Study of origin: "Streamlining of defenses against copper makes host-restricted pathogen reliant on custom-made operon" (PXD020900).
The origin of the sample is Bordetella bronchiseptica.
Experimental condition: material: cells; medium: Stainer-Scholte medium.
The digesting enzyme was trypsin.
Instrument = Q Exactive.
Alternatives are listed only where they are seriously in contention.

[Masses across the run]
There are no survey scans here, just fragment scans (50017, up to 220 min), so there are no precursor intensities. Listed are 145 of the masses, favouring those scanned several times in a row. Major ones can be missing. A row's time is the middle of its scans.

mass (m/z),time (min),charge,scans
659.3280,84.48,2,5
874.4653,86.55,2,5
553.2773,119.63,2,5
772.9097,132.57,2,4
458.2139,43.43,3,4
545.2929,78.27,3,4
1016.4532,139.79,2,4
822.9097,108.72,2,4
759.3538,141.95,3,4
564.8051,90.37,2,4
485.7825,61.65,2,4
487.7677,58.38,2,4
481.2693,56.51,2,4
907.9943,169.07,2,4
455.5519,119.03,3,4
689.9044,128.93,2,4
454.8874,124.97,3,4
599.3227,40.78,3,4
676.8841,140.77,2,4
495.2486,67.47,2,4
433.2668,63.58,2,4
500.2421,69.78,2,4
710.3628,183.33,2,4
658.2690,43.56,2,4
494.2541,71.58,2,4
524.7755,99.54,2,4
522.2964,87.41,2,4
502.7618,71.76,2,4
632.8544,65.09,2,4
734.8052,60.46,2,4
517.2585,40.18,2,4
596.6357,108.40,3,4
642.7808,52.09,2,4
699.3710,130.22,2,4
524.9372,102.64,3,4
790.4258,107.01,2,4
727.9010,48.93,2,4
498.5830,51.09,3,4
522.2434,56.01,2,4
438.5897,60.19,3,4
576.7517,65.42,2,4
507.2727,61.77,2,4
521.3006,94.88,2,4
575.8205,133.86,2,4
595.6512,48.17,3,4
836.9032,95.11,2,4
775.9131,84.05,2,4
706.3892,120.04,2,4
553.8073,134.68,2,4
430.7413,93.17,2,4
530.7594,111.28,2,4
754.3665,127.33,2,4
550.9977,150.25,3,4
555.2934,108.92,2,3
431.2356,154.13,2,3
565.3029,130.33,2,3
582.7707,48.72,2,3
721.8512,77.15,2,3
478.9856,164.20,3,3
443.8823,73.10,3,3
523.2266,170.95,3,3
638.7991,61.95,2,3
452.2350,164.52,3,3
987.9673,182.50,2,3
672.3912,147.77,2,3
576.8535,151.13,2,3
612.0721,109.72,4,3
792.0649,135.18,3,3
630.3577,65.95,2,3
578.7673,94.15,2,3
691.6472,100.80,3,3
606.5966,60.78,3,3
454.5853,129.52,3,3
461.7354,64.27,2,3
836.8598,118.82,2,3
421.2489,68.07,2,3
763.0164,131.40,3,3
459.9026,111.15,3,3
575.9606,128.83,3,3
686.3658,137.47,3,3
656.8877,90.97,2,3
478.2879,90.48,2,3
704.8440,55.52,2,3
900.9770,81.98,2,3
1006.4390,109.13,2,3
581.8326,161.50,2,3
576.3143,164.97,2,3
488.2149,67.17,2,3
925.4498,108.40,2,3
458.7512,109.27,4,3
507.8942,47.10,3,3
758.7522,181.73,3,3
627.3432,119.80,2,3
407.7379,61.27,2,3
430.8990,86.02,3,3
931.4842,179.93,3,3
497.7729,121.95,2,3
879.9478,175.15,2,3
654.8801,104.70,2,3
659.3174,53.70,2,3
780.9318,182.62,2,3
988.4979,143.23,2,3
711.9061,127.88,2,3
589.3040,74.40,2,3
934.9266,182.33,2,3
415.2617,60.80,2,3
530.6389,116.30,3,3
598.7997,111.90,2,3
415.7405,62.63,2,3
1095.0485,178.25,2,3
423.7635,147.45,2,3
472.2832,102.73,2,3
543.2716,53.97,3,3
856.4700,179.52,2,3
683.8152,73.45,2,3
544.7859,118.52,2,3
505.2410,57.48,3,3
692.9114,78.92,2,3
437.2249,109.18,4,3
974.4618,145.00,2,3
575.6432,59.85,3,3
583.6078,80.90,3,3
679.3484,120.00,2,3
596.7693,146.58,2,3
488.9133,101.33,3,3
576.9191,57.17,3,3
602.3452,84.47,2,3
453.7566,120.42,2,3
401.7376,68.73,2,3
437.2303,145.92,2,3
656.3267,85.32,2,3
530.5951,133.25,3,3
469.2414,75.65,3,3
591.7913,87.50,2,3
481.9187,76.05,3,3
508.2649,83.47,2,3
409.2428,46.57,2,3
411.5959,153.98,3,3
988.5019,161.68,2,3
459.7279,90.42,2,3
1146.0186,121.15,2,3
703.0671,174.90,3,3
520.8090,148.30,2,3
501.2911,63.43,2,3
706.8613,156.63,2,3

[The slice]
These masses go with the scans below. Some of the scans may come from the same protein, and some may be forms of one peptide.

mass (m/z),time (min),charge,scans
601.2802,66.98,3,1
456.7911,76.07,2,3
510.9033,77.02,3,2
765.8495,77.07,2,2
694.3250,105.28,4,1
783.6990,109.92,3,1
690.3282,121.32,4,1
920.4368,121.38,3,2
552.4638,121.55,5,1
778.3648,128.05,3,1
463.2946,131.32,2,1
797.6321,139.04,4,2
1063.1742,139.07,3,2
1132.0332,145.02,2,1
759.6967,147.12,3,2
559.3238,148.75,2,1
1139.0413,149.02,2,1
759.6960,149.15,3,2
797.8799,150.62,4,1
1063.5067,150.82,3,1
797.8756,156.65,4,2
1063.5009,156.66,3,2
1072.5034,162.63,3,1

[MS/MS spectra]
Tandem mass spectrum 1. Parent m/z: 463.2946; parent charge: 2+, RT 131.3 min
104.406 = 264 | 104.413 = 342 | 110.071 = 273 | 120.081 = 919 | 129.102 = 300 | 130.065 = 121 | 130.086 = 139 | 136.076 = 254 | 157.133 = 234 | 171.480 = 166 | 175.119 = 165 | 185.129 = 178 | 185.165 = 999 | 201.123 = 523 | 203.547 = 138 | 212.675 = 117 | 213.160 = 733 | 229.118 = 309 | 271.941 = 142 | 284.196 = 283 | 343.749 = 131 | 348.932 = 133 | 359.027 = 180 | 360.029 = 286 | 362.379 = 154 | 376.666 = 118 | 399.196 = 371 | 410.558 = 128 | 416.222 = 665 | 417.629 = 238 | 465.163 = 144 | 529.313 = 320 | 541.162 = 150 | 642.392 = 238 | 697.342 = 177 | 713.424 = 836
Assignment: VLAILPGSR (99%)
Protein: Lipid-A-disaccharide synthase (lpxB, Q7WJ81)
Fragment ions:
- y1, 175.12
- y4, 416.22
- y5, 529.31
- y6, 642.39
- y7, 713.42
- b2, 213.16
- b3, 284.20
- y4-NH3, 399.20
- a2, 185.17
- internal-LA-CO, 157.13
- internal-LA, 185.13

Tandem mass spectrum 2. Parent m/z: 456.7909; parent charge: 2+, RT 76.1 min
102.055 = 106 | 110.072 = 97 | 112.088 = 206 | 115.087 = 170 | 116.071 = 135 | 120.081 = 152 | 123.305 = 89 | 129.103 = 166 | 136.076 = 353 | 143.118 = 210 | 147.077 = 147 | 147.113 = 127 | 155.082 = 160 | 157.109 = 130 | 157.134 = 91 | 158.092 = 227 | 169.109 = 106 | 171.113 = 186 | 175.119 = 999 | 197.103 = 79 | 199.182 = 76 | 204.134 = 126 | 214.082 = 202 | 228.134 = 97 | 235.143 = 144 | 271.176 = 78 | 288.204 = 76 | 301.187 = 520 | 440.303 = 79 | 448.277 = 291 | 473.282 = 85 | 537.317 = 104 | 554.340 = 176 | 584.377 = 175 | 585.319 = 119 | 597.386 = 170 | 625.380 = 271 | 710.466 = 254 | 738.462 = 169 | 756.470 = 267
Assignment: RGILNALR (99%)
Protein: 3-oxoacyl-[acyl-carrier-protein] synthase 2 (fabF, A0A0H3M192)
Fragment ions:
- y1, 175.12
- y2, 288.20
- y4, 473.28
- y7, 756.47
- b4, 440.30
- b5, 554.34
- b6, 625.38
- b7, 738.46
- y1-H2O, 157.11
- y1-NH3, 158.09
- y2-NH3, 271.18
- b2-NH3, 197.10
- b5-NH3, 537.32
- a6, 597.39
- a7, 710.47
- p-NH3^2, 448.28
- immonium R-NH3, 112.09

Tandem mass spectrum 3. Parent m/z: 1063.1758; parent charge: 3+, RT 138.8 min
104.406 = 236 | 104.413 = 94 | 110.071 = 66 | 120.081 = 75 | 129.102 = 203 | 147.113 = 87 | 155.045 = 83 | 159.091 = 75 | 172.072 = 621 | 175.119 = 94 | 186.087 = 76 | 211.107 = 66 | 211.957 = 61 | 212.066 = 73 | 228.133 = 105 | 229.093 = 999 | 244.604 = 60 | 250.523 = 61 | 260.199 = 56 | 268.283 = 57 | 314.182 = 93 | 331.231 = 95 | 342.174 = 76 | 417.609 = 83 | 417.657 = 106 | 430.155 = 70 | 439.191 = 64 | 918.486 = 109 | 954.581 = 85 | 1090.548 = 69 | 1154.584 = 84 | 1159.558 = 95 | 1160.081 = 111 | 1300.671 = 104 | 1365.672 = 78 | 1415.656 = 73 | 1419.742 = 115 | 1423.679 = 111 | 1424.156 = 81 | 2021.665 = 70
Assignment: NGGINADEVSYVNAHGTSTPLGDKNETDALK (90%)
Protein: 3-oxoacyl-[acyl-carrier-protein] synthase 2 (fabF, A0A0H3M192)
Fragment ions:
- y1, 147.11
- y2, 260.20
- y3, 331.23
- y8, 918.49
- y10, 1090.55
- y12, 1300.67
- y22^2, 1159.56
- y27^2, 1423.68
- b2, 172.07
- b3, 229.09
- b4, 342.17
- y1-H2O, 129.10
- b2-NH3, 155.05
- b3-NH3, 212.07
- b5-NH3, 439.19
- a4, 314.18
- internal-NA, 186.09
- internal-IN, 228.13
- internal-NADE, 430.16
- immonium H, 110.07

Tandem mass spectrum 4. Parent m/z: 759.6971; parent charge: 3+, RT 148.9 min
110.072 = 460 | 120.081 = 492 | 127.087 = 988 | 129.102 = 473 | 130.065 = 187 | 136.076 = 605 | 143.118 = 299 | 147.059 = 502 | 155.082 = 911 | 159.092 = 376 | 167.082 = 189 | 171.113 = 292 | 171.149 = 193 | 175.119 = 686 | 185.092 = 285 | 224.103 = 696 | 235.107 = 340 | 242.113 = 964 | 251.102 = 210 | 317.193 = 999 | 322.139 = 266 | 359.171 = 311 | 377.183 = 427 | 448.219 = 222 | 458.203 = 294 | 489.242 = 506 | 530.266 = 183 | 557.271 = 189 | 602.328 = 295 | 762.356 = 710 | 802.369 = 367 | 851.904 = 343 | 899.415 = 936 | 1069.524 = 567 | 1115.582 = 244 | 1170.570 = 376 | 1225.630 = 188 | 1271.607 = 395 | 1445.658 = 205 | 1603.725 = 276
Assignment: GPSYAVVSAC[Propionamide]TTGLHC[Carbamidomethyl]IGDAAR (75%) or another sequence or form (25%)
Protein: 3-oxoacyl-[acyl-carrier-protein] synthase 2 (fabF, A0A0H3M192), if the peptide is right
Fragment ions:
- y1, 175.12
- y3, 317.19
- y5, 489.24
- y6, 602.33
- y7, 762.36
- y8, 899.42
- y10, 1069.52
- y11, 1170.57
- y12, 1271.61
- y13, 1445.66
- y15, 1603.73
- y15^2, 802.37
- y16^2, 851.90
- b2, 155.08
- b3, 242.11
- b3-H2O, 224.10
- b5-H2O, 458.20
- b6-H2O, 557.27
- a2, 127.09
- internal-AV-CO, 143.12
- internal-PS-H2O, 167.08
- internal-AV, 171.11
- internal-PS, 185.09
- internal-YA, 235.11
- internal-SY, 251.10
- internal-SYA, 322.14
- immonium H, 110.07
- immonium Y, 136.08

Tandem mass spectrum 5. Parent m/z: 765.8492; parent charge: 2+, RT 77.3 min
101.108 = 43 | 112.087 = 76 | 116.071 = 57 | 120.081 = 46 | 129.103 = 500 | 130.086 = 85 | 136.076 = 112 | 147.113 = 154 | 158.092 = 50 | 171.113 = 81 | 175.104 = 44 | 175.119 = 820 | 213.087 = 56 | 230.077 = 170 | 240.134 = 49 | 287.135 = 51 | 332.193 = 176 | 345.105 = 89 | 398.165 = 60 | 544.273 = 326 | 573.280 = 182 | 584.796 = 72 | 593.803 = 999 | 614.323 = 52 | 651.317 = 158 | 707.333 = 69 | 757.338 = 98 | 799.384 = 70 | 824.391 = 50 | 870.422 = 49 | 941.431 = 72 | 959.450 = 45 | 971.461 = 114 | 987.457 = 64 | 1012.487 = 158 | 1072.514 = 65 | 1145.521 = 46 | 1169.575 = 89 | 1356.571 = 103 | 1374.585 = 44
Assignment: NDDPTTASRPWDR (90%)
Protein: 3-oxoacyl-[acyl-carrier-protein] synthase 2 (fabF, A0A0H3M192)
Fragment ions:
- y1, 175.12
- y4, 573.28
- y10^2, 593.80
- y11^2, 651.32
- b2, 230.08
- b3, 345.11
- y1-NH3, 158.09
- y6-NH3, 799.38
- y7-NH3, 870.42
- y9-NH3, 1072.51
- y10-NH3, 1169.58
- y10-H2O^2, 584.80
- p-NH3^2, 757.34
- internal-DP, 213.09
- internal-PTTASR, 614.32
- immonium R-NH3, 112.09
Probable second peptide in the scan: KAGEGFYAYPDGQK, 2+, precursor 765.87. Ions: y1 147.11, y3 332.19, y5 544.27, y6 707.33, b8 824.39, b9 987.46, y10 1145.52

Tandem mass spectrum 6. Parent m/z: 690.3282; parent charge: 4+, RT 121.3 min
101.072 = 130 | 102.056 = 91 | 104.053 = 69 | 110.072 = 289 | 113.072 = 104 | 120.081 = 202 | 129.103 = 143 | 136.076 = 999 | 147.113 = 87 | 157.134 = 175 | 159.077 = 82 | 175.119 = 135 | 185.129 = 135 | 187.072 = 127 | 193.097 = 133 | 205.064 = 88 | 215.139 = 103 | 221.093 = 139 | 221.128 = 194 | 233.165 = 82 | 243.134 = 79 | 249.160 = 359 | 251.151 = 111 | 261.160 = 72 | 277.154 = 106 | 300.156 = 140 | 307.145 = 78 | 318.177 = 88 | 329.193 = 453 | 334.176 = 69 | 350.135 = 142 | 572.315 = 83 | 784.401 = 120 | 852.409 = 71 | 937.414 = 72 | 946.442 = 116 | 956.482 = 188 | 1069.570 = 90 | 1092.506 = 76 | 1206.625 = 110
Assignment: IYGELAGYGMSSDAHHITAPDKDGPR (90%)
Protein: 3-oxoacyl-[acyl-carrier-protein] synthase 2 (fabF, A0A0H3M192)
Fragment ions:
- y1, 175.12
- y3, 329.19
- y5, 572.32
- y7, 784.40
- y9, 956.48
- y10, 1069.57
- y11, 1206.63
- y16^2, 852.41
- y18^2, 946.44
- b2, 277.15
- b3, 334.18
- a2, 249.16
- internal-LA-CO, 157.13
- internal-GE-CO, 159.08
- internal-LA, 185.13
- internal-GE, 187.07
- internal-YG-CO, 193.10
- internal-IT, 215.14
- internal-YG, 221.09
- internal-EL, 243.13
- internal-HI, 251.15
- internal-GEL, 300.16
- internal-YGE, 350.14
- immonium E, 102.06
- immonium M, 104.05
- immonium H, 110.07
- immonium Y, 136.08

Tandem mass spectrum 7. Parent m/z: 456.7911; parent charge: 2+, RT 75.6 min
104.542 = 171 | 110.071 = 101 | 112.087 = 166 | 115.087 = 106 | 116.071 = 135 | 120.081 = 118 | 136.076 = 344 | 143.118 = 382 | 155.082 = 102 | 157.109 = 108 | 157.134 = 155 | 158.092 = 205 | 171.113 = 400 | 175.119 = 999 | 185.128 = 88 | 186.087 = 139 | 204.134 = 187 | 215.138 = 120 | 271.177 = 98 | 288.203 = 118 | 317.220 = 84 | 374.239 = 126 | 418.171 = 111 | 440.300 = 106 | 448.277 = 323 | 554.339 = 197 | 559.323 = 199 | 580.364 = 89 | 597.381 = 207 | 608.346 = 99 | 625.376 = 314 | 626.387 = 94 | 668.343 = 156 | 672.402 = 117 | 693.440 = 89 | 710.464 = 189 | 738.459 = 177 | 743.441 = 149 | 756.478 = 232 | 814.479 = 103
Same precursor as scan 2. Recurring here: scan 2's b4, b5, b6, b7, y1, y2 and y7.
Assignment: RGILNALR (99%)
Protein: 3-oxoacyl-[acyl-carrier-protein] synthase 2 (fabF, A0A0H3M192)
Fragment ions:
- y1, 175.12
- y2, 288.20
- y7, 756.48
- b4, 440.30
- b5, 554.34
- b6, 625.38
- b7, 738.46
- y1-H2O, 157.11
- y1-NH3, 158.09
- y2-NH3, 271.18
- b6-NH3, 608.35
- a6, 597.38
- a7, 710.46
- p-NH3^2, 448.28
- immonium R-NH3, 112.09
Probable second peptide in the scan: VAAINAGIGK, 2+, precursor 457.28. Ions: b2 171.11, y2 204.13, y3 317.22, y4 374.24, y6 559.32, y7 672.40, y8 743.44, y9 814.48

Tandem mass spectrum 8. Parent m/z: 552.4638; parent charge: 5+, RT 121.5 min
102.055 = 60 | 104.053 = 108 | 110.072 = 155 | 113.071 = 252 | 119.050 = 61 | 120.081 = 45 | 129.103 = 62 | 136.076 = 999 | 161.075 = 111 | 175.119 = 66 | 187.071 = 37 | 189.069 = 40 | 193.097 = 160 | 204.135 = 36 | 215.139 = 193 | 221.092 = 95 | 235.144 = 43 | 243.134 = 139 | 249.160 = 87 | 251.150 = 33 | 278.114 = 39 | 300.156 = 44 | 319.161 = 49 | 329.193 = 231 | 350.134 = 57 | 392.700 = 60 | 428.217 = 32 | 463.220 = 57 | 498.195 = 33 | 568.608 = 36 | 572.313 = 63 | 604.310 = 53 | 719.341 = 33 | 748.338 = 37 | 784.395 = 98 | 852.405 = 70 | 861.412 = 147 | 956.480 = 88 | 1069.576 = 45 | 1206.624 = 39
Same neutral mass as scan 6, in a different charge state and at about the same time. Recurring here: scan 6's y1, y3, y5, y7, y9, y10, y11 and y16^2.
Assignment: IYGELAGYGMSSDAHHITAPDKDGPR (90%)
Protein: 3-oxoacyl-[acyl-carrier-protein] synthase 2 (fabF, A0A0H3M192)
Fragment ions:
- y1, 175.12
- y3, 329.19
- y5, 572.31
- y7, 784.40
- y7^2, 392.70
- y8^2, 428.22
- y9, 956.48
- y10, 1069.58
- y11, 1206.62
- y16^2, 852.41
- y16^3, 568.61
- b4, 463.22
- a2, 249.16
- internal-GM-CO, 161.08
- internal-GE, 187.07
- internal-GM, 189.07
- internal-YG-CO, 193.10
- internal-IT, 215.14
- internal-YG, 221.09
- internal-EL, 243.13
- internal-HI, 251.15
- internal-GYG, 278.11
- internal-GEL, 300.16
- internal-YGE, 350.13
- immonium E, 102.06
- immonium M, 104.05
- immonium H, 110.07
- immonium Y, 136.08

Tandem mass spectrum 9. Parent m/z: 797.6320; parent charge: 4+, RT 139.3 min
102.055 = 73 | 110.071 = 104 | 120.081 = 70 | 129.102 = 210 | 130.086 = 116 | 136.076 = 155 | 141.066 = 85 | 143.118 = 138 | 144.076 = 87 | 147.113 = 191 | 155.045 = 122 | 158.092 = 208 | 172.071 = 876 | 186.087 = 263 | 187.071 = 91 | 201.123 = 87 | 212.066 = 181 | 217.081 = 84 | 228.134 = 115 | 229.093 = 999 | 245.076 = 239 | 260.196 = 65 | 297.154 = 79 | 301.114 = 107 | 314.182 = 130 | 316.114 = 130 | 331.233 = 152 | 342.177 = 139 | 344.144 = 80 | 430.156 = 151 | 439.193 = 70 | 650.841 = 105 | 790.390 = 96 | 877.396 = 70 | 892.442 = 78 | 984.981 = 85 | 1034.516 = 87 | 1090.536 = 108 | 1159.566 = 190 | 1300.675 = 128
Same neutral mass as scan 3, at another charge. The peaks in common include scan 3's b3, b4, y1, y2, y3, y10, y12 and y22^2.
Assignment: NGGINADEVSYVNAHGTSTPLGDKNETDALK (90%)
Protein: 3-oxoacyl-[acyl-carrier-protein] synthase 2 (fabF, A0A0H3M192)
Fragment ions:
- y1, 147.11
- y2, 260.20
- y3, 331.23
- y7, 790.39
- y10, 1090.54
- y12, 1300.68
- y12^2, 650.84
- y17^2, 892.44
- y19^2, 984.98
- y20^2, 1034.52
- y22^2, 1159.57
- b2, 172.07
- b3, 229.09
- b4, 342.18
- y1-H2O, 129.10
- y1-NH3, 130.09
- b2-NH3, 155.05
- b3-NH3, 212.07
- b5-NH3, 439.19
- a2, 144.08
- a4, 314.18
- internal-NA-CO, 158.09
- internal-NA, 186.09
- internal-AD, 187.07
- internal-TD, 217.08
- internal-IN, 228.13
- internal-DE, 245.08
- internal-NAD, 301.11
- internal-ADE, 316.11
- internal-DEV, 344.14
- internal-NADE, 430.16
- immonium E, 102.06
- immonium H, 110.07
- immonium Y, 136.08

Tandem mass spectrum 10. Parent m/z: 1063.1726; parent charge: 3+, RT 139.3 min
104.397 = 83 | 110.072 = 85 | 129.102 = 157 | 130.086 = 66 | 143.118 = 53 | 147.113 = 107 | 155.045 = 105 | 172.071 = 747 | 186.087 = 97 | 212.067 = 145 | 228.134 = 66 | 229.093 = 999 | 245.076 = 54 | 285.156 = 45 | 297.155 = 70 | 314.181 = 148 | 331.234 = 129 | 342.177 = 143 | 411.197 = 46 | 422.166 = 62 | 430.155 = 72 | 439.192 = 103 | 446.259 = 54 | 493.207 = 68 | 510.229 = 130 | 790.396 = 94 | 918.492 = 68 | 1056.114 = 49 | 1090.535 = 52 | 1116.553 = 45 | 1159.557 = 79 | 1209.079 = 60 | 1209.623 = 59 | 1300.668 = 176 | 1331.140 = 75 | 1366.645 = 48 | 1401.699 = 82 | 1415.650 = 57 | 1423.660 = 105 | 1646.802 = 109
Same neutral mass as scan 9, in a different charge state and at about the same time. The peaks in common include scan 9's b3, b4, y1, y3, y7, y10, y12 and y22^2.
Assignment: NGGINADEVSYVNAHGTSTPLGDKNETDALK (99%)
Protein: 3-oxoacyl-[acyl-carrier-protein] synthase 2 (fabF, A0A0H3M192)
Fragment ions:
- y1, 147.11
- y3, 331.23
- y4, 446.26
- y7, 790.40
- y8, 918.49
- y10, 1090.54
- y12, 1300.67
- y13, 1401.70
- y16, 1646.80
- y22^2, 1159.56
- y23^2, 1209.08
- y25^2, 1331.14
- y26^2, 1366.65
- y27^2, 1423.66
- b2, 172.07
- b3, 229.09
- b4, 342.18
- y1-H2O, 129.10
- y1-NH3, 130.09
- b2-NH3, 155.05
- b3-NH3, 212.07
- b5-NH3, 439.19
- b6-NH3, 510.23
- a4, 314.18
- internal-NA, 186.09
- internal-IN, 228.13
- internal-DE, 245.08
- internal-GIN, 285.16
- internal-NADE, 430.16
- immonium H, 110.07

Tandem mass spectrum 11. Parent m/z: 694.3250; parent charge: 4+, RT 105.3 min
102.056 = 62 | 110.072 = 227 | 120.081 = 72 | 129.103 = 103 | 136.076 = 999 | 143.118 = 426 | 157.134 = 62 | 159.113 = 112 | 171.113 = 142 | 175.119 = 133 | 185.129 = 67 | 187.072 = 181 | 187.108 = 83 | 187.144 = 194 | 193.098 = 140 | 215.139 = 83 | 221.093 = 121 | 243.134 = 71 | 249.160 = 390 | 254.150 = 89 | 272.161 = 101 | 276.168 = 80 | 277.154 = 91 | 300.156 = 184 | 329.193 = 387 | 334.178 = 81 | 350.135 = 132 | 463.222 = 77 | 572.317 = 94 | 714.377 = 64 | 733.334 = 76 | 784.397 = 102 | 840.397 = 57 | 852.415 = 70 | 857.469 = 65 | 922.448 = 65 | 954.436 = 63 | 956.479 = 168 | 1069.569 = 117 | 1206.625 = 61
Relative to scan 6, the neutral mass is about 15.99 Da heavier. The peaks in common include scan 6's y1, y3, y5, y7, y9, y10, y11 and y16^2. Moved by the same mass, divided by the ion's charge: that scan's y18^2 to 954.44.
Assignment: IYGELAGYGM[Oxidation]SSDAHHITAPDKDGPR (90%)
Protein: 3-oxoacyl-[acyl-carrier-protein] synthase 2 (fabF, A0A0H3M192)
Fragment ions:
- y1, 175.12
- y3, 329.19
- y5, 572.32
- y7, 784.40
- y9, 956.48
- y10, 1069.57
- y11, 1206.63
- y16^2, 852.42
- y18^2, 954.44
- b2, 277.15
- b3, 334.18
- b4, 463.22
- a2, 249.16
- internal-LA-CO, 157.13
- internal-LA, 185.13
- internal-GE, 187.07
- internal-IT-CO, 187.14
- internal-YG-CO, 193.10
- internal-IT, 215.14
- internal-YG, 221.09
- internal-EL, 243.13
- internal-GEL, 300.16
- internal-YGE, 350.14
- immonium E, 102.06
- immonium H, 110.07
- immonium Y, 136.08

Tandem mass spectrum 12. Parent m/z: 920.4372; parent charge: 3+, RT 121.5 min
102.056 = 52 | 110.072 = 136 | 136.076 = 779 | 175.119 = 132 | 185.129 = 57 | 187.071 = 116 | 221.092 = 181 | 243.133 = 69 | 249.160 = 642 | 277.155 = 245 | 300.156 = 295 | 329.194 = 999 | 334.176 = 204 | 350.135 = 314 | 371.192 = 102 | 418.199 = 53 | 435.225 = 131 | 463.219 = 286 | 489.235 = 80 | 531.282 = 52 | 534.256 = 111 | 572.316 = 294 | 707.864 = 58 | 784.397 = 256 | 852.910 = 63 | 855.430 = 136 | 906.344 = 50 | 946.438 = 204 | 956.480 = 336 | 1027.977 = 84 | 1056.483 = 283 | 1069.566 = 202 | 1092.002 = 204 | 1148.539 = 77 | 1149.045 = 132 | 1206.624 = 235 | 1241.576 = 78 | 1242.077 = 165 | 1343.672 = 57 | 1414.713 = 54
Assignment: IYGELAGYGMSSDAHHITAPDKDGPR isolated at M+1 (99%)
Protein: 3-oxoacyl-[acyl-carrier-protein] synthase 2 (fabF, A0A0H3M192)
Fragment ions:
- y1, 175.12
- y3, 329.19
- y5, 572.32
- y7, 784.40
- y8, 855.43
- y9, 956.48
- y10, 1069.57
- y11, 1206.62
- y12, 1343.67
- y13, 1414.71
- y13^2, 707.86
- y18^2, 946.44
- y19^2, 1027.98
- y20^2, 1056.48
- y21^2, 1092.00
- y22^2, 1148.54
- y24^2, 1241.58
- b2, 277.16
- b3, 334.18
- b4, 463.22
- b22-H2O^2, 1149.05
- a2, 249.16
- a4, 435.23
- internal-LA, 185.13
- internal-GE, 187.07
- internal-YG, 221.09
- internal-EL, 243.13
- internal-GEL, 300.16
- internal-YGE, 350.14
- internal-GELA, 371.19
- immonium E, 102.06
- immonium H, 110.07
- immonium Y, 136.08
- y24^2 M+1, 1242.08

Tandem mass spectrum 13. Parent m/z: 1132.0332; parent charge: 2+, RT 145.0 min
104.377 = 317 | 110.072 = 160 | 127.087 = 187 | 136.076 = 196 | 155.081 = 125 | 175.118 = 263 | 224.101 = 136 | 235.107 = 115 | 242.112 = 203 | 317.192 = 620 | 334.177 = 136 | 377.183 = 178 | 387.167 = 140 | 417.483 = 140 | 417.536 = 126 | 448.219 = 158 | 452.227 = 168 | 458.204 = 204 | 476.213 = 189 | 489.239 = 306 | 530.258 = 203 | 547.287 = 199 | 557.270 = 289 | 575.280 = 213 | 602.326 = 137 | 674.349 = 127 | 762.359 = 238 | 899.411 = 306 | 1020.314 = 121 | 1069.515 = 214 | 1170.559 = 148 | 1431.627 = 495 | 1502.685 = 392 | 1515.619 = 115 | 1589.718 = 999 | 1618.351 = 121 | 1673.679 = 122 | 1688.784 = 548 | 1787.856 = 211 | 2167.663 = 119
Assignment: GPSYAVVSAC[Carbamidomethyl]TTGLHC[Carbamidomethyl]IGDAAR (99%)
Protein: 3-oxoacyl-[acyl-carrier-protein] synthase 2 (fabF, A0A0H3M192)
Fragment ions:
- y1, 175.12
- y3, 317.19
- y5, 489.24
- y6, 602.33
- y7, 762.36
- y8, 899.41
- y10, 1069.52
- y11, 1170.56
- y13, 1431.63
- y14, 1502.69
- y15, 1589.72
- y16, 1688.78
- y17, 1787.86
- b2, 155.08
- b3, 242.11
- b5, 476.21
- b6, 575.28
- b7, 674.35
- b3-H2O, 224.10
- b4-H2O, 387.17
- b5-H2O, 458.20
- b6-H2O, 557.27
- a2, 127.09
- a5, 448.22
- a6, 547.29
- internal-YA, 235.11
- internal-YAV, 334.18
- immonium H, 110.07
- immonium Y, 136.08

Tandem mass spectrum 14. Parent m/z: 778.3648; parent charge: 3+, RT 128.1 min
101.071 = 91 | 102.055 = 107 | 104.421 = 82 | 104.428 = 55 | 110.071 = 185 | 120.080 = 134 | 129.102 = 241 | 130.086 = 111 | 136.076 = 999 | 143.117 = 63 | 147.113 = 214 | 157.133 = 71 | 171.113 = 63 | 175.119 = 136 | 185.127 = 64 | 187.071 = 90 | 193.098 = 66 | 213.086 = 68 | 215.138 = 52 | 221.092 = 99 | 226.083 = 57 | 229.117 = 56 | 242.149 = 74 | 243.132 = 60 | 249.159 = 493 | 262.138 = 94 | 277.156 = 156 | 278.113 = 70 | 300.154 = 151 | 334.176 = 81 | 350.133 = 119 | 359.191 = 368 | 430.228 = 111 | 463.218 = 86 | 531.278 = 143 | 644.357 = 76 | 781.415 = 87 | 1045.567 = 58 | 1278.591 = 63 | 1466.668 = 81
Relative to scan 8, this peptide measures about 425.21 Da lighter. Recurring here: scan 8's b4. Shifted by that mass: scan 8's y7 to 359.19 (y3 here), y9 to 531.28 (y5 here), y10 to 644.36 (y6 here), y11 to 781.42 (y7 here).
Assignment: IYGELAGYGMSSDAHHITAPDK (99%)
Protein: 3-oxoacyl-[acyl-carrier-protein] synthase 2 (fabF, A0A0H3M192)
Fragment ions:
- y1, 147.11
- y2, 262.14
- y3, 359.19
- y4, 430.23
- y5, 531.28
- y6, 644.36
- y7, 781.42
- y12, 1278.59
- y14, 1466.67
- b2, 277.16
- b3, 334.18
- b4, 463.22
- y1-H2O, 129.10
- y1-NH3, 130.09
- a2, 249.16
- internal-LA-CO, 157.13
- internal-LA, 185.13
- internal-GE, 187.07
- internal-YG-CO, 193.10
- internal-PD, 213.09
- internal-IT, 215.14
- internal-YG, 221.09
- internal-LAG, 242.15
- internal-EL, 243.13
- internal-GYG, 278.11
- internal-GEL, 300.15
- internal-YGE, 350.13
- immonium E, 102.06
- immonium H, 110.07
- immonium Y, 136.08

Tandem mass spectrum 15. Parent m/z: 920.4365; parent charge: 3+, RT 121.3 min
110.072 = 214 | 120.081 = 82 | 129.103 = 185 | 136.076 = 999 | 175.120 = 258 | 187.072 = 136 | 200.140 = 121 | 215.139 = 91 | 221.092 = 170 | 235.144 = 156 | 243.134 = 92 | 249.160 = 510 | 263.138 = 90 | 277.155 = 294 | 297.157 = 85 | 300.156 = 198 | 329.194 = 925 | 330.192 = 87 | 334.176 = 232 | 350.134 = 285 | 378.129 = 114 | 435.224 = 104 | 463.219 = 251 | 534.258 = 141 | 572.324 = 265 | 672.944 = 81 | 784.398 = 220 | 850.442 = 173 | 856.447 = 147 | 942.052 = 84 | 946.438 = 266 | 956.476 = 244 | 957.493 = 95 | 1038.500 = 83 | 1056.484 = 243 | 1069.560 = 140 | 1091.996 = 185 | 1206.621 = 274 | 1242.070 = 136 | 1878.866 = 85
Assignment: IYGELAGYGMSSDAHHITAPDKDGPR isolated at M+1 (99%)
Protein: 3-oxoacyl-[acyl-carrier-protein] synthase 2 (fabF, A0A0H3M192)
Fragment ions:
- y1, 175.12
- y3, 329.19
- y5, 572.32
- y7, 784.40
- y9, 956.48
- y10, 1069.56
- y11, 1206.62
- y18^2, 946.44
- y20^2, 1056.48
- y21^2, 1092.00
- b2, 277.16
- b3, 334.18
- b4, 463.22
- a2, 249.16
- a4, 435.22
- internal-GE, 187.07
- internal-IT, 215.14
- internal-YG, 221.09
- internal-EL, 243.13
- internal-GEL, 300.16
- internal-YGE, 350.13
- immonium H, 110.07
- immonium Y, 136.08

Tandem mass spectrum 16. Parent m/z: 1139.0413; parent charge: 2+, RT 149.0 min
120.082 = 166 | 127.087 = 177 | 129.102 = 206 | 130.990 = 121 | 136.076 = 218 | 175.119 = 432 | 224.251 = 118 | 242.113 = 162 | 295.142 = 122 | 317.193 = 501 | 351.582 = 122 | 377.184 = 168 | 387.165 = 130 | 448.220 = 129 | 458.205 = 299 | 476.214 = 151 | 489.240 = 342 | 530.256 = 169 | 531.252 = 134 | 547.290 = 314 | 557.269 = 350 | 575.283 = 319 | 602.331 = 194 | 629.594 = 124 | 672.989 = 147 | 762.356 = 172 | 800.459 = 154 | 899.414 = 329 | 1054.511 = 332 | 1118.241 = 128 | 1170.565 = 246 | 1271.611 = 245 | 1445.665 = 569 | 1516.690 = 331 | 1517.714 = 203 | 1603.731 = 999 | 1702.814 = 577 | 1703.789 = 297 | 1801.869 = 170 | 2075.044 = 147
Relative to scan 13, the neutral mass is about 14.02 Da heavier. The peaks in common include scan 13's b6, y1, y3, y5, y6, y7, y8 and y11. Shifted by that mass: scan 13's y13 to 1445.67, y14 to 1516.69, y15 to 1603.73, y16 to 1702.81, y17 to 1801.87.
Assignment: GPSYAVVSAC[Propionamide]TTGLHC[Carbamidomethyl]IGDAAR (90%)
Protein: 3-oxoacyl-[acyl-carrier-protein] synthase 2 (fabF, A0A0H3M192)
Fragment ions:
- y1, 175.12
- y3, 317.19
- y5, 489.24
- y6, 602.33
- y7, 762.36
- y8, 899.41
- y11, 1170.57
- y12, 1271.61
- y13, 1445.67
- y14, 1516.69
- y15, 1603.73
- y16, 1702.81
- y17, 1801.87
- b3, 242.11
- b5, 476.21
- b6, 575.28
- b4-H2O, 387.17
- b5-H2O, 458.21
- b6-H2O, 557.27
- a2, 127.09
- a5, 448.22
- a6, 547.29
- immonium Y, 136.08

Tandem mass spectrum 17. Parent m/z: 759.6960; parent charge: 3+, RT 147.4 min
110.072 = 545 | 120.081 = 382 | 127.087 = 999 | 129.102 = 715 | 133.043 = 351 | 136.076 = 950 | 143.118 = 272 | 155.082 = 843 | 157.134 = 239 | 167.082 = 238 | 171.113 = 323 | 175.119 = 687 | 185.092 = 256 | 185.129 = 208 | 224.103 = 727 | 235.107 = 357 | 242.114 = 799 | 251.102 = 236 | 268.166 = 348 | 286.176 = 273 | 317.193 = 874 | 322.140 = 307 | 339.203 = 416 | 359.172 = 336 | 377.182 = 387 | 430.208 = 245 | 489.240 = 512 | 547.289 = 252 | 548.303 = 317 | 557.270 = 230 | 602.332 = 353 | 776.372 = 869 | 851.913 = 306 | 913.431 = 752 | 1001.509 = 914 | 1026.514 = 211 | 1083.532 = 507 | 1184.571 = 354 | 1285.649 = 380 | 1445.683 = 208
Same neutral mass as scan 16, at another charge, but 2 min earlier. A modification may sit on another residue here, which would move the fragments between the two sites. The peaks in common include scan 16's b3, y1, y3, y5, y6 and y13.
Assignment: GPSYAVVSAC[Carbamidomethyl]TTGLHC[Propionamide]IGDAAR (90%)
Protein: 3-oxoacyl-[acyl-carrier-protein] synthase 2 (fabF, A0A0H3M192)
Fragment ions:
- y1, 175.12
- y3, 317.19
- y5, 489.24
- y6, 602.33
- y7, 776.37
- y8, 913.43
- y9, 1026.51
- y10, 1083.53
- y11, 1184.57
- y12, 1285.65
- y13, 1445.68
- y16^2, 851.91
- b2, 155.08
- b3, 242.11
- b3-H2O, 224.10
- b6-H2O, 557.27
- a2, 127.09
- internal-AV-CO, 143.12
- internal-PS-H2O, 167.08
- internal-AV, 171.11
- internal-PS, 185.09
- internal-YA, 235.11
- internal-SY, 251.10
- internal-VVS-H2O, 268.17
- internal-VVS, 286.18
- internal-SYA, 322.14
- immonium H, 110.07
- immonium C(cam), 133.04
- immonium Y, 136.08

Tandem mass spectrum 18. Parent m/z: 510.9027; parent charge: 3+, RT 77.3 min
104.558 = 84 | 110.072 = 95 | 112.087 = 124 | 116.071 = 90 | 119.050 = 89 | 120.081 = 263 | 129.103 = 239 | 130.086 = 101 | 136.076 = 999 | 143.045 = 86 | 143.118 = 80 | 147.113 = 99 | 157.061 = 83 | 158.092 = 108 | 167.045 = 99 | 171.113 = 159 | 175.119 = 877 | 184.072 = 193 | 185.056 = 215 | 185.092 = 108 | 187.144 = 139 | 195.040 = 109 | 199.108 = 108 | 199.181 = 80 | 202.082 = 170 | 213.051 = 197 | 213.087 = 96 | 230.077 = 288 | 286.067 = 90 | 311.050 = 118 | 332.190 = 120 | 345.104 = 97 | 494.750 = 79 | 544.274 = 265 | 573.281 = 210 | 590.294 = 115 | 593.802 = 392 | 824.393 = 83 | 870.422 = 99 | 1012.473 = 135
Same neutral mass as scan 5, at another charge and at about the same time. The peaks in common include scan 5's b2, b3, y1, y4 and y10^2.
Assignment: NDDPTTASRPWDR (90%)
Protein: 3-oxoacyl-[acyl-carrier-protein] synthase 2 (fabF, A0A0H3M192)
Fragment ions:
- y1, 175.12
- y4, 573.28
- y8^2, 494.75
- y10^2, 593.80
- b2, 230.08
- b3, 345.10
- y1-NH3, 158.09
- y7-NH3, 870.42
- b2-NH3, 213.05
- a2, 202.08
- immonium R-NH3, 112.09
Probable second peptide in the scan: KAGEGFYAYPDGQK, 3+, precursor 510.91. Ions: y1 147.11, y3 332.19, y5 544.27, b6 590.29, b8 824.39

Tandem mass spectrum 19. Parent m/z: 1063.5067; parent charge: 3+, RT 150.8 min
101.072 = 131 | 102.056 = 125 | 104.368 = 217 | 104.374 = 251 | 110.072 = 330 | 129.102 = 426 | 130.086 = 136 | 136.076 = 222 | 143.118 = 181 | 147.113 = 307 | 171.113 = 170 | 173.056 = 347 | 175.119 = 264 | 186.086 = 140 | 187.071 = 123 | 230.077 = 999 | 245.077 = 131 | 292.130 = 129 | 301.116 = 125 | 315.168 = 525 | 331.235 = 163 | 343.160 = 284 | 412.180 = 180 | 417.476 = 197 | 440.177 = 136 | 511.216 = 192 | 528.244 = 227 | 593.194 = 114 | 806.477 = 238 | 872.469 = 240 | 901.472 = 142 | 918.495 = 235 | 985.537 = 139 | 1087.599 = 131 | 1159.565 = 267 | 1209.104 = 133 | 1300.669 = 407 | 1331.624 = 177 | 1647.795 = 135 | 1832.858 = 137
Compared with scan 3, the neutral mass is about 0.99 Da heavier. Shared peaks include that scan's y1, y3, y8, y12 and y22^2. Moved by the same mass: scan 3's b4 to 343.16.
Assignment: N[Deamidated]GGINADEVSYVNAHGTSTPLGDKNETDALK (85%) or another sequence or form (15%)
Protein: 3-oxoacyl-[acyl-carrier-protein] synthase 2 (fabF, A0A0H3M192)
Fragment ions:
- y1, 147.11
- y3, 331.24
- y8, 918.50
- y12, 1300.67
- y22^2, 1159.57
- y23^2, 1209.10
- b2, 173.06
- b3, 230.08
- b4, 343.16
- b6, 528.24
- y1-H2O, 129.10
- y1-NH3, 130.09
- y8-NH3, 901.47
- b5-NH3, 440.18
- b6-NH3, 511.22
- a4, 315.17
- internal-GI-CO, 143.12
- internal-GI, 171.11
- internal-NA, 186.09
- internal-AD, 187.07
- internal-DE, 245.08
- internal-NAD, 301.12
- immonium E, 102.06
- immonium H, 110.07
- immonium Y, 136.08

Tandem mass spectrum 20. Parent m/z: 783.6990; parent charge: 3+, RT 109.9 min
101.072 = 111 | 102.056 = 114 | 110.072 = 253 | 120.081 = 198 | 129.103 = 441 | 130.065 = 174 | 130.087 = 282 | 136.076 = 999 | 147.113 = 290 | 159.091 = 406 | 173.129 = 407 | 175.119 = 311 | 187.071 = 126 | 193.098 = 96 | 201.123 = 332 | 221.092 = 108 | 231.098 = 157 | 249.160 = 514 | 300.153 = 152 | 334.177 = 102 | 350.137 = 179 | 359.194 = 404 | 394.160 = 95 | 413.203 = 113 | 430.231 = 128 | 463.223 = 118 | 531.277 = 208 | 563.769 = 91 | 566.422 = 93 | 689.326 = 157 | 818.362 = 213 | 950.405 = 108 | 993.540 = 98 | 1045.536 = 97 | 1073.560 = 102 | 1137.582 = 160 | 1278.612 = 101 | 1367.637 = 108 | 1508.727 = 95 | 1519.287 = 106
Relative to scan 14, the neutral mass is about 16.00 Da heavier. The peaks in common include that scan's b3, b4, y1, y3, y4, y5 and y12.
Assignment: IYGELAGYGM[Oxidation]SSDAHHITAPDK (90%)
Protein: 3-oxoacyl-[acyl-carrier-protein] synthase 2 (fabF, A0A0H3M192)
Fragment ions:
- y1, 147.11
- y3, 359.19
- y4, 430.23
- y5, 531.28
- y12, 1278.61
- b3, 334.18
- b4, 463.22
- y1-H2O, 129.10
- y1-NH3, 130.09
- y4-NH3, 413.20
- a2, 249.16
- internal-GE, 187.07
- internal-YG-CO, 193.10
- internal-YG, 221.09
- internal-YGE, 350.14
- immonium E, 102.06
- immonium H, 110.07
- immonium Y, 136.08

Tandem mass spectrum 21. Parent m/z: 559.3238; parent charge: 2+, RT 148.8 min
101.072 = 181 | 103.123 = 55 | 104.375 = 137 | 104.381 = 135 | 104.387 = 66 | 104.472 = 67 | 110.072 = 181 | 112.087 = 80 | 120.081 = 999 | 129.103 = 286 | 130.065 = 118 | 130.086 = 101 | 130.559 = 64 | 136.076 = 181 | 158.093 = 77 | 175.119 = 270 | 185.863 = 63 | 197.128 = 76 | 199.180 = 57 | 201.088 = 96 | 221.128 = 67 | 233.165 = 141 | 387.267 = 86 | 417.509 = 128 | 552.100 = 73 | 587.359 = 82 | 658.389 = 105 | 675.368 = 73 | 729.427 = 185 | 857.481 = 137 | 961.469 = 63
Assignment: FLQAAAELVR (99%)
Protein: Lipid-A-disaccharide synthase (lpxB, Q7WJ81)
Fragment ions:
- y1, 175.12
- y3, 387.27
- y5, 587.36
- y6, 658.39
- y7, 729.43
- y8, 857.48
- y1-NH3, 158.09
- a2, 233.17
- internal-AE, 201.09
- immonium Q, 101.07
- immonium R-NH3, 112.09
- immonium F, 120.08

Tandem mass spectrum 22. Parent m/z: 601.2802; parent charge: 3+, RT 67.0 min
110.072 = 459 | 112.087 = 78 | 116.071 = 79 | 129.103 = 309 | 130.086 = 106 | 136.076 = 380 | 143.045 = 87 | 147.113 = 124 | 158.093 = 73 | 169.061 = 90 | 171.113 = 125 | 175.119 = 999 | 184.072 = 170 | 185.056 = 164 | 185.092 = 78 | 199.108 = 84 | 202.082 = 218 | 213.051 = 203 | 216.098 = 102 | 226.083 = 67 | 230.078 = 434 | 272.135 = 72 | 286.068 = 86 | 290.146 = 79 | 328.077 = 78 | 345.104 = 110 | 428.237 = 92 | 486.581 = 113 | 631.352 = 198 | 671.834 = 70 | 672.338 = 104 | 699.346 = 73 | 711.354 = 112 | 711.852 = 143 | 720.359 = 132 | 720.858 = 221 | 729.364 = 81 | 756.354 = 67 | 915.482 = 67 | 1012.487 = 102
Compared with scan 18, this peptide measures about 271.13 Da heavier. Shared peaks include scan 18's b2, b3 and y1. Moved by the same mass, divided by the ion's charge: scan 18's y10^2 to 729.36 (y12^2 here).
Assignment: NDDPTTASRPWDRDR (90%)
Protein: 3-oxoacyl-[acyl-carrier-protein] synthase 2 (fabF, A0A0H3M192)
Fragment ions:
- y1, 175.12
- y2, 290.15
- y12^2, 729.36
- y12^3, 486.58
- b2, 230.08
- b3, 345.10
- y1-NH3, 158.09
- y2-H2O, 272.14
- y3-H2O, 428.24
- y11-H2O^2, 671.83
- y12-H2O^2, 720.36
- y12-NH3^2, 720.86
- b2-NH3, 213.05
- b3-NH3, 328.08
- a2, 202.08
- internal-PT-CO, 171.11
- internal-PT, 199.11
- immonium R-NH3, 112.09
- y11-H2O^2 M+1, 672.34

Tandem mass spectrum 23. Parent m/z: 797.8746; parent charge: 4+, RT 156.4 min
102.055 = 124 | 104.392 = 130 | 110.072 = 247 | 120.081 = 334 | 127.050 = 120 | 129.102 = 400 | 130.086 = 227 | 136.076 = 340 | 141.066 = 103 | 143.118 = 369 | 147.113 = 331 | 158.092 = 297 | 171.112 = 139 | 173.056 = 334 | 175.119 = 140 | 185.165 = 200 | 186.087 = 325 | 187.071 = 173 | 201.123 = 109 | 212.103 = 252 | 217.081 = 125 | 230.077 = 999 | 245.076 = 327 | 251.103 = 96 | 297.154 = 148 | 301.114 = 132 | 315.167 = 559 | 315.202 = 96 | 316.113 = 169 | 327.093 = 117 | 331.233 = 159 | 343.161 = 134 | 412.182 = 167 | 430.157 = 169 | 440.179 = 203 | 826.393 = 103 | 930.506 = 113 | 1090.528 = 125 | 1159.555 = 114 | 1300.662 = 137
Same neutral mass as scan 19, in a different charge state, but 6 min later. Shared peaks include scan 19's b2, b3, b4, y1, y3, y12 and y22^2.
Assignment: N[Deamidated]GGINADEVSYVNAHGTSTPLGDKNETDALK (85%) or another sequence or form (15%)
Protein: 3-oxoacyl-[acyl-carrier-protein] synthase 2 (fabF, A0A0H3M192)
Fragment ions:
- y1, 147.11
- y3, 331.23
- y10, 1090.53
- y12, 1300.66
- y22^2, 1159.56
- b2, 173.06
- b3, 230.08
- b4, 343.16
- y1-H2O, 129.10
- y1-NH3, 130.09
- b5-NH3, 440.18
- a4, 315.17
- internal-NAD, 301.11
- internal-ADE, 316.11
- internal-NADE, 430.16
- immonium E, 102.06
- immonium H, 110.07
- immonium Y, 136.08

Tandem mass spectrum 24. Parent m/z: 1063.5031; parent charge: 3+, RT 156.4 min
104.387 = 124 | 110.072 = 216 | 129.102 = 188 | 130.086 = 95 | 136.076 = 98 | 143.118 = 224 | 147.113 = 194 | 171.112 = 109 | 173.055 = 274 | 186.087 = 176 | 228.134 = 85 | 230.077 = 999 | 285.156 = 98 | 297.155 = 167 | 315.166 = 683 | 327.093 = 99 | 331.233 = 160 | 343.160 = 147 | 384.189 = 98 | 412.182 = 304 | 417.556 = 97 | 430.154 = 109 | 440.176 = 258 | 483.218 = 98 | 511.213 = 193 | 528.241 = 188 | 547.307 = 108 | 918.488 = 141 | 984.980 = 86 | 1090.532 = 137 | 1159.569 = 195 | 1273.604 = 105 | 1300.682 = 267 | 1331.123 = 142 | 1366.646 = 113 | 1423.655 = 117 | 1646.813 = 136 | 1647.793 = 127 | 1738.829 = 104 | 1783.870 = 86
The same precursor as scan 19, but 6 min later. Recurring here: scan 19's b3, b4, b6, y1, y3, y8, y12 and y22^2.
Assignment: N[Deamidated]GGINADEVSYVNAHGTSTPLGDKNETDALK (90%)
Protein: 3-oxoacyl-[acyl-carrier-protein] synthase 2 (fabF, A0A0H3M192)
Fragment ions:
- y1, 147.11
- y3, 331.23
- y5, 547.31
- y8, 918.49
- y10, 1090.53
- y12, 1300.68
- y16, 1646.81
- y17, 1783.87
- y19^2, 984.98
- y22^2, 1159.57
- y24^2, 1273.60
- y25^2, 1331.12
- y26^2, 1366.65
- y27^2, 1423.66
- b2, 173.06
- b3, 230.08
- b4, 343.16
- b6, 528.24
- y1-H2O, 129.10
- y1-NH3, 130.09
- b5-NH3, 440.18
- b6-NH3, 511.21
- a4, 315.17
- internal-GI-CO, 143.12
- internal-GI, 171.11
- internal-NA, 186.09
- internal-IN, 228.13
- internal-GIN, 285.16
- internal-NADE, 430.15
- immonium H, 110.07
- immonium Y, 136.08

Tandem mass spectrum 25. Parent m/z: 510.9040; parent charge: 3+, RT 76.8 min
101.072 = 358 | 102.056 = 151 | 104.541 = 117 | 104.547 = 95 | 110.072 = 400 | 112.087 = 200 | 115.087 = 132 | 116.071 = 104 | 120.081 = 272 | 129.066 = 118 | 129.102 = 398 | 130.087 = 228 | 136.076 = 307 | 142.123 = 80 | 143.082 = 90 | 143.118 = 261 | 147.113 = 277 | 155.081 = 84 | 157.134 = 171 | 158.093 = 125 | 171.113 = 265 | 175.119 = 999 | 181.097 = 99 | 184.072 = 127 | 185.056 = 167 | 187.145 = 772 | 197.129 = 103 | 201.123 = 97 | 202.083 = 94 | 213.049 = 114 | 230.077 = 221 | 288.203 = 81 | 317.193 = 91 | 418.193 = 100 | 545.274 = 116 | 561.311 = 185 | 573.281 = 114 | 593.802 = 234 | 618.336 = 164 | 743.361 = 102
The same precursor as scan 18. The peaks in common include that scan's b2, y1, y4 and y10^2.
Assignment: NDDPTTASRPWDR (90%)
Protein: 3-oxoacyl-[acyl-carrier-protein] synthase 2 (fabF, A0A0H3M192)
Fragment ions:
- y1, 175.12
- y4, 573.28
- y9^2, 545.27
- y10^2, 593.80
- b2, 230.08
- y1-NH3, 158.09
- b2-NH3, 213.05
- a2, 202.08
- immonium R-NH3, 112.09

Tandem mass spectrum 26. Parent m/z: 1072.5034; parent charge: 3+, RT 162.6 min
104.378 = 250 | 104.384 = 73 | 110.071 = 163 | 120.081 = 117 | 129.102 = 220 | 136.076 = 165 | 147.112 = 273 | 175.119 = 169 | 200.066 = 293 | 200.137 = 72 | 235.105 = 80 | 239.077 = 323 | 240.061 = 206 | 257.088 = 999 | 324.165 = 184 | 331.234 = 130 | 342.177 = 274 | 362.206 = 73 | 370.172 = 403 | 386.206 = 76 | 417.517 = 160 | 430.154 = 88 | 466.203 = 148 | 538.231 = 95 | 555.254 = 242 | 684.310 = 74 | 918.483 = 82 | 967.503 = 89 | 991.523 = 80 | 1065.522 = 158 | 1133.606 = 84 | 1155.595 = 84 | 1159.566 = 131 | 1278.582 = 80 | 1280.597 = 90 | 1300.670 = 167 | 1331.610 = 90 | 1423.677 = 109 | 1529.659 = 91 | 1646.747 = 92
Assignment: [Formyl]-NGGINADEVSYVNAHGTSTPLGDKNETDALK (40%) or another sequence or form (60%)
Protein: 3-oxoacyl-[acyl-carrier-protein] synthase 2 (fabF, A0A0H3M192), if the peptide is right
Fragment ions:
- y1, 147.11
- y3, 331.23
- y8, 918.48
- y12, 1300.67
- y22^2, 1159.57
- y27^2, 1423.68
- b2, 200.07
- b3, 257.09
- b4, 370.17
- b6, 555.25
- y1-H2O, 129.10
- b3-H2O, 239.08
- b3-NH3, 240.06
- b5-H2O, 466.20
- b6-NH3, 538.23
- a4, 342.18
- internal-NADE, 430.15
- immonium H, 110.07
- immonium Y, 136.08

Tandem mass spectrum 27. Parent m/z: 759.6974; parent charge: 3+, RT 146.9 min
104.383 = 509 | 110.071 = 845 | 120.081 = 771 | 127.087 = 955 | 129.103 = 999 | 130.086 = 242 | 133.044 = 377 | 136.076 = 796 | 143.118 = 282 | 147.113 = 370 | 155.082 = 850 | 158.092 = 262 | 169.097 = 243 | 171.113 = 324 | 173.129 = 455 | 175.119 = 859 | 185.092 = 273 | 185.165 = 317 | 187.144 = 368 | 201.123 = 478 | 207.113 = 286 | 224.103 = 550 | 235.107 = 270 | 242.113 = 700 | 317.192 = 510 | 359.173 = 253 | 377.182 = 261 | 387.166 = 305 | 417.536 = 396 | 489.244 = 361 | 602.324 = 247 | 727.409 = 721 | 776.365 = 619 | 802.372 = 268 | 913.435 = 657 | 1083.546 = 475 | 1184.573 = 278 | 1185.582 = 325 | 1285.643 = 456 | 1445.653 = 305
The same neutral mass as scan 16, at another charge, but 2 min earlier. A modification may sit on another residue here, which would move the fragments between the two sites. Recurring here: that scan's b3, y1, y3, y5, y6 and y13.
Assignment: GPSYAVVSAC[Carbamidomethyl]TTGLHC[Propionamide]IGDAAR (90%)
Protein: 3-oxoacyl-[acyl-carrier-protein] synthase 2 (fabF, A0A0H3M192)
Fragment ions:
- y1, 175.12
- y3, 317.19
- y5, 489.24
- y6, 602.32
- y7, 776.37
- y8, 913.44
- y10, 1083.55
- y11, 1184.57
- y12, 1285.64
- y13, 1445.65
- y15^2, 802.37
- b2, 155.08
- b3, 242.11
- y1-NH3, 158.09
- b3-H2O, 224.10
- b4-H2O, 387.17
- a2, 127.09
- internal-AV-CO, 143.12
- internal-AV, 171.11
- internal-PS, 185.09
- internal-YA-CO, 207.11
- internal-YA, 235.11
- immonium H, 110.07
- immonium C(cam), 133.04
- immonium Y, 136.08
- y11 M+1, 1185.58

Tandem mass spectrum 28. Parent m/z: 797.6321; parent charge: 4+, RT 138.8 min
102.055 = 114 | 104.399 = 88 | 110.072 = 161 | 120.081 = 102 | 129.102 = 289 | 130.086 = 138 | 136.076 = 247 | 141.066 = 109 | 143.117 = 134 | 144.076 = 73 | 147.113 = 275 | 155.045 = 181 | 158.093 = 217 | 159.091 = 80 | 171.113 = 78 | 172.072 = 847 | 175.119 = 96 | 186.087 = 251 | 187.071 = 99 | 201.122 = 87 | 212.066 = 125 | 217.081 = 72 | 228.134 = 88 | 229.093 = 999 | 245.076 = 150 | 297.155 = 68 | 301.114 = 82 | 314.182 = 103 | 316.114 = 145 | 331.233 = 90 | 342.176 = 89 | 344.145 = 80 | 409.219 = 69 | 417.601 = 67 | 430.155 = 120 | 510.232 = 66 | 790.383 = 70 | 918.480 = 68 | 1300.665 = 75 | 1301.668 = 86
The same precursor as scan 9. Shared peaks include that scan's b2, b3, b4, y1, y3, y7 and y12.
Assignment: NGGINADEVSYVNAHGTSTPLGDKNETDALK (90%)
Protein: 3-oxoacyl-[acyl-carrier-protein] synthase 2 (fabF, A0A0H3M192)
Fragment ions:
- y1, 147.11
- y3, 331.23
- y7, 790.38
- y8, 918.48
- y12, 1300.67
- b2, 172.07
- b3, 229.09
- b4, 342.18
- y1-H2O, 129.10
- y1-NH3, 130.09
- b2-NH3, 155.05
- b3-NH3, 212.07
- b6-NH3, 510.23
- a2, 144.08
- a4, 314.18
- internal-GI-CO, 143.12
- internal-NA-CO, 158.09
- internal-GI, 171.11
- internal-NA, 186.09
- internal-AD, 187.07
- internal-TD, 217.08
- internal-IN, 228.13
- internal-DE, 245.08
- internal-NAD, 301.11
- internal-ADE, 316.11
- internal-DEV, 344.15
- internal-NADE, 430.16
- immonium E, 102.06
- immonium H, 110.07
- immonium Y, 136.08
- y12 M+1, 1301.67

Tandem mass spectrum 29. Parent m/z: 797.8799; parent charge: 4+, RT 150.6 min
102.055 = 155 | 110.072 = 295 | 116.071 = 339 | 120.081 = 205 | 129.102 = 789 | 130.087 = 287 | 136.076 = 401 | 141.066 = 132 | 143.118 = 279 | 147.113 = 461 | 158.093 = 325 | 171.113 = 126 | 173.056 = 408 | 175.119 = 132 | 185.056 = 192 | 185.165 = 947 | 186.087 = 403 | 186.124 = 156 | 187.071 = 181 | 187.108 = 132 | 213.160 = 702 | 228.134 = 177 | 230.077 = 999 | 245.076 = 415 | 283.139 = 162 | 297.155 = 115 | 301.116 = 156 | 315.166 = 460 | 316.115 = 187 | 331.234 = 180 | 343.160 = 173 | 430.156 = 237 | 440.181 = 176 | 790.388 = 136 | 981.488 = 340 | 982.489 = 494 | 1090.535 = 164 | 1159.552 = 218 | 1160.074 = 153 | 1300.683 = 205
The same neutral mass as scan 24, in a different charge state, but 6 min earlier. Recurring here: that scan's b2, b3, b4, y1, y3, y10, y12 and y22^2.
Assignment: N[Deamidated]GGINADEVSYVNAHGTSTPLGDKNETDALK (85%) or another sequence or form (15%)
Protein: 3-oxoacyl-[acyl-carrier-protein] synthase 2 (fabF, A0A0H3M192)
Fragment ions:
- y1, 147.11
- y3, 331.23
- y7, 790.39
- y10, 1090.54
- y12, 1300.68
- y22^2, 1159.55
- b2, 173.06
- b3, 230.08
- b4, 343.16
- y1-H2O, 129.10
- y1-NH3, 130.09
- b5-NH3, 440.18
- a4, 315.17
- internal-GGI, 228.13
- internal-NAD, 301.12
- internal-ADE, 316.12
- internal-NADE, 430.16
- immonium E, 102.06
- immonium H, 110.07
- immonium Y, 136.08

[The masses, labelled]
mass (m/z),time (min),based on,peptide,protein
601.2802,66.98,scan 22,NDDPTTASRPWDRDR,fabF
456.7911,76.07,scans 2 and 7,RGILNALR,fabF
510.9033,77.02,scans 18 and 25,NDDPTTASRPWDR,fabF
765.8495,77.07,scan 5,NDDPTTASRPWDR,fabF
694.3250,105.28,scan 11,IYGELAGYGM[Oxidation]SSDAHHITAPDKDGPR,fabF
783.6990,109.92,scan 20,IYGELAGYGM[Oxidation]SSDAHHITAPDK,fabF
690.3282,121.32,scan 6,IYGELAGYGMSSDAHHITAPDKDGPR,fabF
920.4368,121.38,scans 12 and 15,IYGELAGYGMSSDAHHITAPDKDGPR isolated at M+1,fabF
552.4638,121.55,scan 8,IYGELAGYGMSSDAHHITAPDKDGPR,fabF
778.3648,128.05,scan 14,IYGELAGYGMSSDAHHITAPDK,fabF
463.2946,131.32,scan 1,VLAILPGSR,lpxB
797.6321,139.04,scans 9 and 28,NGGINADEVSYVNAHGTSTPLGDKNETDALK,fabF
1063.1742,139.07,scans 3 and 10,NGGINADEVSYVNAHGTSTPLGDKNETDALK,fabF
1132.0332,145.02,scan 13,GPSYAVVSAC[Carbamidomethyl]TTGLHC[Carbamidomethyl]IGDAAR,fabF
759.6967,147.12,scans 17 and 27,GPSYAVVSAC[Carbamidomethyl]TTGLHC[Propionamide]IGDAAR,fabF
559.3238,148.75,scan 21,FLQAAAELVR,lpxB
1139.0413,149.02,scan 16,GPSYAVVSAC[Propionamide]TTGLHC[Carbamidomethyl]IGDAAR,fabF
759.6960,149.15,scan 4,GPSYAVVSAC[Propionamide]TTGLHC[Carbamidomethyl]IGDAAR (uncertain),"fabF, if the peptide is right"
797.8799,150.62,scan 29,N[Deamidated]GGINADEVSYVNAHGTSTPLGDKNETDALK,fabF
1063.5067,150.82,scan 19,N[Deamidated]GGINADEVSYVNAHGTSTPLGDKNETDALK,fabF
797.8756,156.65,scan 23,N[Deamidated]GGINADEVSYVNAHGTSTPLGDKNETDALK,fabF
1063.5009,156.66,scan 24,N[Deamidated]GGINADEVSYVNAHGTSTPLGDKNETDALK,fabF
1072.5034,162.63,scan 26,[Formyl]-NGGINADEVSYVNAHGTSTPLGDKNETDALK (only a guess),"fabF, if the peptide is right"

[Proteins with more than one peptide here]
- Scans 1 and 21: 2 peptides of Lipid-A-disaccharide synthase (lpxB, Q7WJ81). These scans cover residues 189-197 and 208-217 of its 393 residues.
- Scans 2, 3, 5, 6, 7, 8, 9, 10, 11, 12, 13, 14, 15, 16, 17, 18, 19, 20, 22, 23, 24, 25, 27, 28 and 29: 7 peptides of 3-oxoacyl-[acyl-carrier-protein] synthase 2 (fabF, A0A0H3M192). These scans cover residues 154-175, 212-226 and 253-317 of its 409 residues. Scans 4 and 26 may belong here too.